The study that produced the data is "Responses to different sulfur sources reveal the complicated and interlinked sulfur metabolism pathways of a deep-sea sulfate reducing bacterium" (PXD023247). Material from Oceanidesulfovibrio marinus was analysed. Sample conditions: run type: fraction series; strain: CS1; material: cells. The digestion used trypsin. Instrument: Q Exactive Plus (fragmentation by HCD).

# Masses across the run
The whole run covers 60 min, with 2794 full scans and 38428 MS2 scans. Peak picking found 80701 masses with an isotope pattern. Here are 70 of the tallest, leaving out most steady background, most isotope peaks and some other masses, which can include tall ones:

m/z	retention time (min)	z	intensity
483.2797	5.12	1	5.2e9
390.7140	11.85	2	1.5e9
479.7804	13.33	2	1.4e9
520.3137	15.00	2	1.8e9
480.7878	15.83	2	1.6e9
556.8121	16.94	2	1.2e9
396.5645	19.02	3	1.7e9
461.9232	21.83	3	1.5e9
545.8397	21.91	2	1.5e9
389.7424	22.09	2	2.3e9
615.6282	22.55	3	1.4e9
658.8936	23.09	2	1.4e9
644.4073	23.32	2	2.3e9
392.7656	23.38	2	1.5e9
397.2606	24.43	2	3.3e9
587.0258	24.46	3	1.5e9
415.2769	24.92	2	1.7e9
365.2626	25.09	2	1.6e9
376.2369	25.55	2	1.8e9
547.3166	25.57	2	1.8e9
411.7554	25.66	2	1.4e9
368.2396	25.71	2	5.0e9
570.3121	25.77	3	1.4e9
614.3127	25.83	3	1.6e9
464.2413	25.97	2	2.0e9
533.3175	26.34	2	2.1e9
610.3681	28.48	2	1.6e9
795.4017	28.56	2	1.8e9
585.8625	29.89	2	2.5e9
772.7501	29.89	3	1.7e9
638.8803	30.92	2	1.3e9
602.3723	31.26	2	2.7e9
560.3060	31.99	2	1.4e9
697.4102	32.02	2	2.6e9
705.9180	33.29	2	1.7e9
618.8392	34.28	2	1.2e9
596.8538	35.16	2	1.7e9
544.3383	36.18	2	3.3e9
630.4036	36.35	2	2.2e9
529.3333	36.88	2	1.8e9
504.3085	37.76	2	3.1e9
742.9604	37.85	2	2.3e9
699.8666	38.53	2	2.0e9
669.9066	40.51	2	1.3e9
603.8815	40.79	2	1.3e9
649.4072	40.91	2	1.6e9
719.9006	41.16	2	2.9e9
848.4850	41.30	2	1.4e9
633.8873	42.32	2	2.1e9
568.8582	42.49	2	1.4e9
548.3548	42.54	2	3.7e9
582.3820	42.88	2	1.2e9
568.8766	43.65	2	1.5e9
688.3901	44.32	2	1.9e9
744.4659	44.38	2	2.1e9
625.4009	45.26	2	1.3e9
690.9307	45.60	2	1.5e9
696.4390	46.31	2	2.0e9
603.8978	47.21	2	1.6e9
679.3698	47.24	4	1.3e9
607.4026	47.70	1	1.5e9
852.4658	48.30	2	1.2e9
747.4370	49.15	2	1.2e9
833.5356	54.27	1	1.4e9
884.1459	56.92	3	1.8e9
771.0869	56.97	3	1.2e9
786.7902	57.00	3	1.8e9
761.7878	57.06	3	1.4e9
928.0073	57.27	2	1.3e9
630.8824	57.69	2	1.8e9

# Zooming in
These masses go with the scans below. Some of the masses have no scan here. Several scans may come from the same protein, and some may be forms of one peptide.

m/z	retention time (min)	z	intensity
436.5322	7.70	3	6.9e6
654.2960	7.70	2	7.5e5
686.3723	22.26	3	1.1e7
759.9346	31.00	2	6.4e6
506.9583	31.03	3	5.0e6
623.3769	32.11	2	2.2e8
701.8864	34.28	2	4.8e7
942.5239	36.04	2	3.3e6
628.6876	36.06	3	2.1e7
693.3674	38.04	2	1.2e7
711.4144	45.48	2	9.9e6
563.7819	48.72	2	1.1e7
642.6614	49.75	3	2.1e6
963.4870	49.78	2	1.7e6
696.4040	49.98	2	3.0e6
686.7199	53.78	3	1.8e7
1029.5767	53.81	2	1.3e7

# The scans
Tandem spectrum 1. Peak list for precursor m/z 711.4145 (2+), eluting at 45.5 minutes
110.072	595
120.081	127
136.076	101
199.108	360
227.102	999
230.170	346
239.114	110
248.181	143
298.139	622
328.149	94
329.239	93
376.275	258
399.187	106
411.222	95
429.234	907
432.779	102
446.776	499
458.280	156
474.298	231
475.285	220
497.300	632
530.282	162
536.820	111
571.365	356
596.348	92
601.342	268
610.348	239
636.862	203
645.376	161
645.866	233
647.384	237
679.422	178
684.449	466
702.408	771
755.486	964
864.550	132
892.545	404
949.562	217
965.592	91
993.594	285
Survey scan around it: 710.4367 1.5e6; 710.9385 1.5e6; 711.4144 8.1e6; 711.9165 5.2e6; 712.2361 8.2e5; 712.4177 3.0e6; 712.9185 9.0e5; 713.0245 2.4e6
Matched peaks: 429.234 = y4, 530.282 = y5, 329.239 = b1, 458.280 = b2, 571.365 = b3, 684.449 = b4, 755.486 = b5, 892.545 = b6, 446.776 = b6^2, 993.594 = b7, 497.300 = b7^2, 610.348 = b9^2, 645.866 = b10^2, 411.222 = y4-18, 536.820 = b8-18^2, 601.342 = b9-18^2, 636.862 = b10-18^2, 864.550 = a6, 965.592 = a7, 702.408 = prec-18^2, 199.108 = internal TP, 227.102 = internal PE, 239.114 = internal HT, 298.139 = internal PEA, 328.149 = internal TPE, 399.187 = internal TPEA, 110.072 = H immonium, 230.170 = intact tag
Best candidate: [TMT6plex]-VELLAHTPEAL, high, 99%
From: Flavin-dependent thymidylate synthase (thyX, A0A6P1ZKV8)

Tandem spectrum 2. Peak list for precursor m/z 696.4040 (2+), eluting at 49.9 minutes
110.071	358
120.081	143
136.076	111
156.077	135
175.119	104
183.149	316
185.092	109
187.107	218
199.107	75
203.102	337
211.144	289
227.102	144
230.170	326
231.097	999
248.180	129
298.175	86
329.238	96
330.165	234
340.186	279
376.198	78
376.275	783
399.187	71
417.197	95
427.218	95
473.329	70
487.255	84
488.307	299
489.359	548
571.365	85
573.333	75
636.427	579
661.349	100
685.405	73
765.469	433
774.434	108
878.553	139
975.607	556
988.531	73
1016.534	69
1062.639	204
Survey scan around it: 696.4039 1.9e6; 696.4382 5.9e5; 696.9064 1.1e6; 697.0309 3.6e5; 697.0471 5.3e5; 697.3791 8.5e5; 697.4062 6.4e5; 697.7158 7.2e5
Matched peaks: 376.275 = y1, 489.359 = y2, 636.427 = y3, 765.469 = y4, 878.553 = y5, 975.607 = y6, 488.307 = y6^2, 1062.639 = y7, 231.097 = b2, 330.165 = b3, 417.197 = b4, 1016.534 = b9, 399.187 = b4-18, 203.102 = a2, 988.531 = a9, 183.149 = internal PL-28, 185.092 = internal SP, 187.107 = internal VS, 211.144 = internal PL, 298.175 = internal SPL, 340.186 = internal PLE, 427.218 = internal SPLE, 487.255 = internal PLEF, 120.081 = F immonium, 230.170 = intact tag
Best candidate: TEVSPLEFLK[TMT6plex], high, 99%
From: pyruvate carboxylase (E8L03_04525, A0ABX6NCB6)

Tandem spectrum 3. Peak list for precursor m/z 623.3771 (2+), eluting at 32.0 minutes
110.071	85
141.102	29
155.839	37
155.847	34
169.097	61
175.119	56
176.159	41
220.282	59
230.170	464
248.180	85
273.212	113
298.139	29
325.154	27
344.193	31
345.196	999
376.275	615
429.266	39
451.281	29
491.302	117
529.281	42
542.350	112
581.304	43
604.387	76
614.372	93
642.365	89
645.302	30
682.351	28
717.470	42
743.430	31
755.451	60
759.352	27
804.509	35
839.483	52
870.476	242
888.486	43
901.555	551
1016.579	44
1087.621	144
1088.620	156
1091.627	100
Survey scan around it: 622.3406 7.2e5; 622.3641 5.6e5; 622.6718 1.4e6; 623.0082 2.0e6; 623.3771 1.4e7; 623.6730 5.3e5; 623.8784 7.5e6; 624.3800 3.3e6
Matched peaks: 376.275 = y1, 491.302 = y2, 604.387 = y3, 717.470 = y4, 804.509 = y5, 901.555 = y6, 451.281 = y6^2, 345.196 = b1, 529.281 = b3, 642.365 = b4, 755.451 = b5, 870.476 = b6, 614.372 = prec-18^2, 230.170 = intact tag
Best candidate: [TMT6plex]-DPSLLDK[TMT6plex], high, 99%
From: Adenosylhomocysteinase (ahcY, A0A6P1ZNC1)

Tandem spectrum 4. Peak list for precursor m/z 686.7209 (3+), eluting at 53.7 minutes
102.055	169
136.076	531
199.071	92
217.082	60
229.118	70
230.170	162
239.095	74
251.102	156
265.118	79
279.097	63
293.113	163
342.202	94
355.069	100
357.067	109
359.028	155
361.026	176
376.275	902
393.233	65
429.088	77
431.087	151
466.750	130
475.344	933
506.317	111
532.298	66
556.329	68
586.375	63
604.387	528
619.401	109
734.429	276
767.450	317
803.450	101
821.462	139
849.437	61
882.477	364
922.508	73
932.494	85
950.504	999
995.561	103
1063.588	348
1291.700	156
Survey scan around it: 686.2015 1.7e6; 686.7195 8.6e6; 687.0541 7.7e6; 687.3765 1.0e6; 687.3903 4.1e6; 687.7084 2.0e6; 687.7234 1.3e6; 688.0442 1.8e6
Matched peaks: 376.275 = y1, 475.344 = y2, 604.387 = y3, 767.450 = y4, 882.477 = y5, 995.561 = y6, 393.233 = b1, 506.317 = b2, 619.401 = b3, 734.429 = b4, 821.462 = b5, 950.504 = b6, 1063.588 = b7, 1291.700 = b9, 586.375 = y3-18, 803.450 = b5-18, 932.494 = b6-18, 922.508 = a6, 199.071 = internal SE-18, 217.082 = internal SE, 229.118 = internal LD, 251.102 = internal DY-28, 265.118 = internal YE-28, 279.097 = internal DY, 293.113 = internal YE, 342.202 = internal ILD, 102.055 = E immonium, 136.076 = Y immonium, 230.170 = intact tag
Best candidate: [TMT6plex]-YILDSEILDYEVK[TMT6plex], high, 99%
From: pyruvate carboxylase (E8L03_04525, A0ABX6NCB6)

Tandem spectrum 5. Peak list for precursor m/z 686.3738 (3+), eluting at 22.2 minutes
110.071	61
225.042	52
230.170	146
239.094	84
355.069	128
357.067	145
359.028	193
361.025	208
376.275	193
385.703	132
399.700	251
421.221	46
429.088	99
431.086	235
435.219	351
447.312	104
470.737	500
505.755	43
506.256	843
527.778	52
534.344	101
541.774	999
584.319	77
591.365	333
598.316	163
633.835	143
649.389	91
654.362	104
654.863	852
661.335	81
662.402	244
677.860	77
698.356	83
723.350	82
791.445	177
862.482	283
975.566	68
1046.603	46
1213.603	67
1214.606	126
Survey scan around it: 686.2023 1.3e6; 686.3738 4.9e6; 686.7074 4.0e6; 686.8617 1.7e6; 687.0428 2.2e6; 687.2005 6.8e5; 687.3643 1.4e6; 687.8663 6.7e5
Matched peaks: 376.275 = y1, 447.312 = y2, 534.344 = y3, 591.365 = y4, 662.402 = y5, 791.445 = y6, 862.482 = y7, 975.566 = y8, 1046.603 = y9, 661.335 = b4, 399.700 = b5^2, 435.219 = b6^2, 470.737 = b7^2, 506.256 = b8^2, 541.774 = b9^2, 598.316 = b10^2, 633.835 = b11^2, 698.356 = b12^2, 110.071 = H immonium, 230.170 = intact tag
Best candidate: [TMT6plex]-STQDHAAAAIAEAGSAK[TMT6plex], high, 99%
From: Adenosylhomocysteinase (ahcY, A0A6P1ZNC1)

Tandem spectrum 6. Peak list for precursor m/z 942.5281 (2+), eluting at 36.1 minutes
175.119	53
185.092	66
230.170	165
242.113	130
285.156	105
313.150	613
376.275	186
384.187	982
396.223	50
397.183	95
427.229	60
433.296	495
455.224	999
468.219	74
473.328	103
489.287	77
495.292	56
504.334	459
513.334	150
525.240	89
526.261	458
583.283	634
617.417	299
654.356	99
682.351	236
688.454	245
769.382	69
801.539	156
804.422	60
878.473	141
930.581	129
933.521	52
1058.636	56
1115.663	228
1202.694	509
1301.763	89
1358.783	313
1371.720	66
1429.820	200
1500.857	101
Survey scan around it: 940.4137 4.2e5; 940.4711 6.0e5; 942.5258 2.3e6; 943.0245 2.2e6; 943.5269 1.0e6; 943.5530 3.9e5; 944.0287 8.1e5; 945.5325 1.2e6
Matched peaks: 376.275 = y1, 513.334 = y2, 489.287 = b3, 1371.720 = b11, 933.521 = prec-18^2, 230.170 = intact tag
Best candidate: [TMT6plex]-STAPELDLSLDHK[TMT6plex], fairly high, 90%
From: Adenosylhomocysteinase (ahcY, A0A6P1ZNC1)

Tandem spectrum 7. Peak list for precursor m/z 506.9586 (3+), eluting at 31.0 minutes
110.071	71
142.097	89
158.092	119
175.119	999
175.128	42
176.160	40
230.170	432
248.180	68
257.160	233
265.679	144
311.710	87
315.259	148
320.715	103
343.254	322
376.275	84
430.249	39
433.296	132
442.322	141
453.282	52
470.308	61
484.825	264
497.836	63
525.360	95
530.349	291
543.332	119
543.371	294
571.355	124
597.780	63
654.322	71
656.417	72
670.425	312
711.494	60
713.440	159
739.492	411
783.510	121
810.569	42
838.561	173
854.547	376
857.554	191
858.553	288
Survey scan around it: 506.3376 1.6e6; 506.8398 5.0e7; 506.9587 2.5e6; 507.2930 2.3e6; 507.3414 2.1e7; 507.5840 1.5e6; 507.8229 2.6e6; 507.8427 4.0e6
Matched peaks: 376.275 = y1, 433.296 = y2, 530.349 = y3, 265.679 = y3^2, 430.249 = b2, 543.332 = b3, 656.417 = b4, 713.440 = b5, 230.170 = intact tag
Best candidate: [TMT6plex]-EALLGM[Oxidation]EPGK[TMT6plex], high, 99%
From: tRNA (N6-threonylcarbamoyladenosine(37)-N6)-methyltransferase TrmO (tsaA, A0A6P1ZH42)

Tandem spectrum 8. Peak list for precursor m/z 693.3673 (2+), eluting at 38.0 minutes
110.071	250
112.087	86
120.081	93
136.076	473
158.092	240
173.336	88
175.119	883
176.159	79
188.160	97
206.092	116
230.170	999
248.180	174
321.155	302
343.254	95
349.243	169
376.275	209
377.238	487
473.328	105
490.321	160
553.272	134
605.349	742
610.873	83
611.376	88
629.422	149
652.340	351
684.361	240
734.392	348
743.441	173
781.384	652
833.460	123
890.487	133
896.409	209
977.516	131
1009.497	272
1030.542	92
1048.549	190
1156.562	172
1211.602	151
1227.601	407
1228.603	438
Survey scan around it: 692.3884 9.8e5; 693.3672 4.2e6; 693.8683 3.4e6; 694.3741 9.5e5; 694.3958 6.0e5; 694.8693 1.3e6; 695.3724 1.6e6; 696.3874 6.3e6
Matched peaks: 175.119 = y1, 553.272 = y5, 652.340 = y6, 781.384 = y7, 896.409 = y8, 1009.497 = y9, 377.238 = b1, 490.321 = b2, 605.349 = b3, 734.392 = b4, 833.460 = b5, 890.487 = b6, 977.516 = b7, 1048.549 = b8, 158.092 = y1-17, 321.155 = y2-17, 1030.542 = b8-18, 349.243 = a1, 684.361 = prec-18^2, 112.087 = R-17 immonium, 120.081 = F immonium, 136.076 = Y immonium, 230.170 = intact tag
Best candidate: [TMT6plex]-FLDEVGSAYR, high, 99%
From: Flavin-dependent thymidylate synthase (thyX, A0A6P1ZKV8)

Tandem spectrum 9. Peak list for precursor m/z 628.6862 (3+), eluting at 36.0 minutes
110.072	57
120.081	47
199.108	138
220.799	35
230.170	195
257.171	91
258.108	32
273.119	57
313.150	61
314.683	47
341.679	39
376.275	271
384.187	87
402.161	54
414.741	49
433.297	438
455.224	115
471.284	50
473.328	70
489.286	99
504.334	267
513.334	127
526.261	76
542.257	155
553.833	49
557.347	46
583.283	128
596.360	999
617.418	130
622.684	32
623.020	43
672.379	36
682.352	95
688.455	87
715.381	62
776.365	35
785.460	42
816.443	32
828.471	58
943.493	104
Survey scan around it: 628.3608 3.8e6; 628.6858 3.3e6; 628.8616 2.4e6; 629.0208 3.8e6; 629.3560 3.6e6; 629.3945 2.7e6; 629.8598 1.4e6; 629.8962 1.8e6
The same neutral mass as scan 6, at another charge and at about the same time. The peaks in common include scan 6's b3, y1 and y2.
Matched peaks: 376.275 = y1, 513.334 = y2, 257.171 = y2^2, 314.683 = y3^2, 414.741 = y5^2, 471.284 = y6^2, 489.286 = b3, 715.381 = b5, 828.471 = b6, 943.493 = b7, 622.684 = prec-18^3, 110.072 = H immonium, 230.170 = intact tag, 623.020 = prec-18^3+i
Best candidate: [TMT6plex]-STAPELDLSLDHK[TMT6plex], high, 99%
From: Adenosylhomocysteinase (ahcY, A0A6P1ZNC1)

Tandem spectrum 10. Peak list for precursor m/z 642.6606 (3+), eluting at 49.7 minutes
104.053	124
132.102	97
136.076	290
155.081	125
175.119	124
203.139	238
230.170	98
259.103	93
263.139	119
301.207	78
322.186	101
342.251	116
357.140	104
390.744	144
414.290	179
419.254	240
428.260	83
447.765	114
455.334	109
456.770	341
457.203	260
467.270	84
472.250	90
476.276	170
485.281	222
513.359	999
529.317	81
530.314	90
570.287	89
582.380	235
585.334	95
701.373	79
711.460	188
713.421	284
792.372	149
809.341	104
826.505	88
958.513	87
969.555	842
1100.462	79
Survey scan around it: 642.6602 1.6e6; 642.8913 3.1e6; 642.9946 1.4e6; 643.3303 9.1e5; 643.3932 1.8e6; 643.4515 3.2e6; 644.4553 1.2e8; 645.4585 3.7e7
Matched peaks: 175.119 = y1, 322.186 = y2, 809.341 = y7, 1100.462 = y9, 301.207 = b1, 582.380 = b4, 713.421 = b5, 826.505 = b6, 104.053 = M immonium, 136.076 = Y immonium, 230.170 = intact tag
Best candidate: [TMT6plex]-APALMIYQDAN[Deamidated]DAFR, fairly high, 85%
From: pyruvate carboxylase (E8L03_04525, A0ABX6NCB6)

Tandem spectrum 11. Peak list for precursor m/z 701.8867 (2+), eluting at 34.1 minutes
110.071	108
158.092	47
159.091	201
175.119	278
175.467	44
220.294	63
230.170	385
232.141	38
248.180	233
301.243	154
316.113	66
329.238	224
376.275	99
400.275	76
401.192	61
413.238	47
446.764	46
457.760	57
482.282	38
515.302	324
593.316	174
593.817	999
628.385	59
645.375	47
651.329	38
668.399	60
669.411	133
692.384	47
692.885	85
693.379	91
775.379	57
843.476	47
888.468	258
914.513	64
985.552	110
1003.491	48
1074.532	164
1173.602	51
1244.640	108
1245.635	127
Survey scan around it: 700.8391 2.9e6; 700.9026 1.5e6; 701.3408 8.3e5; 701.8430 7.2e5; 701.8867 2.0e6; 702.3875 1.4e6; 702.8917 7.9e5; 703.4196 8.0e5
Matched peaks: 175.119 = y1, 232.141 = y2, 775.379 = y7, 888.468 = y8, 1003.491 = y9, 1074.532 = y10, 329.238 = b1, 400.275 = b2, 515.302 = b3, 628.385 = b4, 843.476 = b6, 914.513 = b7, 985.552 = b8, 158.092 = y1-17, 401.192 = y3-17, 301.243 = a1, 692.885 = prec-18^2, 159.091 = W immonium, 230.170 = intact tag
Best candidate: [TMT6plex]-VADISQAAWGR, high, 99%
From: Adenosylhomocysteinase (ahcY, A0A6P1ZNC1)

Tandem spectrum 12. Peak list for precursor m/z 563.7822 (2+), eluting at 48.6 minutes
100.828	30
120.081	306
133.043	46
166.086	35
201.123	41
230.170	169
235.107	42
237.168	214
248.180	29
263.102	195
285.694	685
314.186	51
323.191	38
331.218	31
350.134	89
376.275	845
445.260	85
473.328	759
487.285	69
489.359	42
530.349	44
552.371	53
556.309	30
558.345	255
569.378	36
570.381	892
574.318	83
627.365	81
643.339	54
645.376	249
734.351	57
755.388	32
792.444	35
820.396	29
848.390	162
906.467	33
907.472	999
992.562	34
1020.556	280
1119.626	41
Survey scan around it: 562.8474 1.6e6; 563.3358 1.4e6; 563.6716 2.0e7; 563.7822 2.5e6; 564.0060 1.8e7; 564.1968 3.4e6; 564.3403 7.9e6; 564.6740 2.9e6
Matched peaks: 166.086 = y1, 487.285 = b2, 574.318 = b3, 734.351 = b4, 848.390 = b5, 556.309 = b3-18, 820.396 = a5, 120.081 = F immonium, 133.043 = C(cam) immonium, 230.170 = intact tag
Best candidate: [TMT6plex]-WASC[Carbamidomethyl]NIF, medium, 70%
From: Adenosylhomocysteinase (ahcY, A0A6P1ZNC1), if the peptide is right

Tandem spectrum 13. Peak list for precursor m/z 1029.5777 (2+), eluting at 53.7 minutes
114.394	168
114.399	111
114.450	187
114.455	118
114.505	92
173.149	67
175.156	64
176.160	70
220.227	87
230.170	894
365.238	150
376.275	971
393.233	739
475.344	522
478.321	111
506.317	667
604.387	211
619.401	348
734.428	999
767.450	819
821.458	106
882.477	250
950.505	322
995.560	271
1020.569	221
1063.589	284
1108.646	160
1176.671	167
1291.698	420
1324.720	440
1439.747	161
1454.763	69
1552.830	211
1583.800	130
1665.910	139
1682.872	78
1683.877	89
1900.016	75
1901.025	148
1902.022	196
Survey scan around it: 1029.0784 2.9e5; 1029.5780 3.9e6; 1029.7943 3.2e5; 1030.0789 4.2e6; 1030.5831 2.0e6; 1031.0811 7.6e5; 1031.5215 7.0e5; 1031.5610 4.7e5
The same neutral mass as scan 4, at another charge and at about the same time. Recurring here: that scan's b7, b9, y1, y2, y3, y4, y5 and y6.
Matched peaks: 376.275 = y1, 475.344 = y2, 604.387 = y3, 767.450 = y4, 882.477 = y5, 995.560 = y6, 1108.646 = y7, 1324.720 = y9, 1439.747 = y10, 1552.830 = y11, 1665.910 = y12, 393.233 = b1, 506.317 = b2, 619.401 = b3, 734.428 = b4, 821.458 = b5, 950.505 = b6, 1063.589 = b7, 1176.671 = b8, 1291.698 = b9, 1454.763 = b10, 1583.800 = b11, 1682.872 = b12, 365.238 = a1, 478.321 = a2, 1020.569 = prec-18^2, 230.170 = intact tag, 1683.877 = b12+i
Best candidate: [TMT6plex]-YILDSEILDYEVK[TMT6plex], high, 99%
From: pyruvate carboxylase (E8L03_04525, A0ABX6NCB6)

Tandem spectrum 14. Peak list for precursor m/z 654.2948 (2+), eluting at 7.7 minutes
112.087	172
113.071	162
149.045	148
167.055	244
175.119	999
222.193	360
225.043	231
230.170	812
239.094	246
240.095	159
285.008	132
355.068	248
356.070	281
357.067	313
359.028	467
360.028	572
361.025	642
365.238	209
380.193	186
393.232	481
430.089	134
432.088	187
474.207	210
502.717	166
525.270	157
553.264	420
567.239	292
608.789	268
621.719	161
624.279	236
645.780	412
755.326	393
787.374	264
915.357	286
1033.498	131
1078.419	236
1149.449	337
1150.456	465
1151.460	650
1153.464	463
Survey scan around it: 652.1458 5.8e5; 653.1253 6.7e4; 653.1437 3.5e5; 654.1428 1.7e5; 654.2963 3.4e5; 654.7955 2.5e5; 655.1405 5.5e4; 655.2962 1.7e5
Matched peaks: 175.119 = y1, 755.326 = y6, 915.357 = y7, 393.232 = b1, 553.264 = b2, 787.374 = b4, 474.207 = b5^2, 502.717 = b6^2, 567.239 = b7^2, 365.238 = a1, 525.270 = a2, 645.780 = prec-17^2, 112.087 = R-17 immonium, 230.170 = intact tag
Best candidate: [TMT6plex]-YC[Carbamidomethyl]PHC[Carbamidomethyl]GER, high, 99%
From: pyruvate carboxylase (E8L03_04525, A0ABX6NCB6)

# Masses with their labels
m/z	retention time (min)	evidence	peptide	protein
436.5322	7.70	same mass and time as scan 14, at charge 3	[TMT6plex]-YC[Carbamidomethyl]PHC[Carbamidomethyl]GER	pyruvate carboxylase (A0ABX6NCB6)
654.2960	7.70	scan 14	[TMT6plex]-YC[Carbamidomethyl]PHC[Carbamidomethyl]GER	pyruvate carboxylase (A0ABX6NCB6)
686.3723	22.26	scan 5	[TMT6plex]-STQDHAAAAIAEAGSAK[TMT6plex]	ahcY
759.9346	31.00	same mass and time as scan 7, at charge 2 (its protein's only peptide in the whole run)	[TMT6plex]-EALLGM[Oxidation]EPGK[TMT6plex]	tsaA (rests on one peptide)
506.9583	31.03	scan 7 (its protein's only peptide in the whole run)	[TMT6plex]-EALLGM[Oxidation]EPGK[TMT6plex]	tsaA (rests on one peptide)
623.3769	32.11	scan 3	[TMT6plex]-DPSLLDK[TMT6plex]	ahcY
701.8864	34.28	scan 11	[TMT6plex]-VADISQAAWGR	ahcY
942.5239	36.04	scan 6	[TMT6plex]-STAPELDLSLDHK[TMT6plex]	ahcY
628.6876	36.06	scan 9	[TMT6plex]-STAPELDLSLDHK[TMT6plex]	ahcY
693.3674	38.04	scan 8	[TMT6plex]-FLDEVGSAYR	thyX
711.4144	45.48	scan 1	[TMT6plex]-VELLAHTPEAL	thyX
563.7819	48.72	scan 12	[TMT6plex]-WASC[Carbamidomethyl]NIF (uncertain)	ahcY, if the peptide is right
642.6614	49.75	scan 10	[TMT6plex]-APALMIYQDAN[Deamidated]DAFR	pyruvate carboxylase (A0ABX6NCB6)
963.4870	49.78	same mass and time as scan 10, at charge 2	[TMT6plex]-APALMIYQDAN[Deamidated]DAFR	pyruvate carboxylase (A0ABX6NCB6)
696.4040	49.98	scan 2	TEVSPLEFLK[TMT6plex]	pyruvate carboxylase (A0ABX6NCB6)
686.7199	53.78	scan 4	[TMT6plex]-YILDSEILDYEVK[TMT6plex]	pyruvate carboxylase (A0ABX6NCB6)
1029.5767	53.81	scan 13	[TMT6plex]-YILDSEILDYEVK[TMT6plex]	pyruvate carboxylase (A0ABX6NCB6)

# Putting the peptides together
- Scans 1 and 8: 2 peptides of Flavin-dependent thymidylate synthase (thyX, A0A6P1ZKV8). These scans cover residues 8-18 and 129-138 of its 242 residues.
- Scans 2, 4, 10, 13 and 14: 4 peptides of pyruvate carboxylase (E8L03_04525, A0ABX6NCB6). These scans cover residues 938-952, 988-997, 1092-1104 and 1220-1227 of its 1234 residues.
- Scans 3, 5, 6, 9 and 11: 4 peptides of Adenosylhomocysteinase (ahcY, A0A6P1ZNC1). These scans cover residues 4-27, 91-107 and 158-164 of its 477 residues. Scan 12 may belong here too.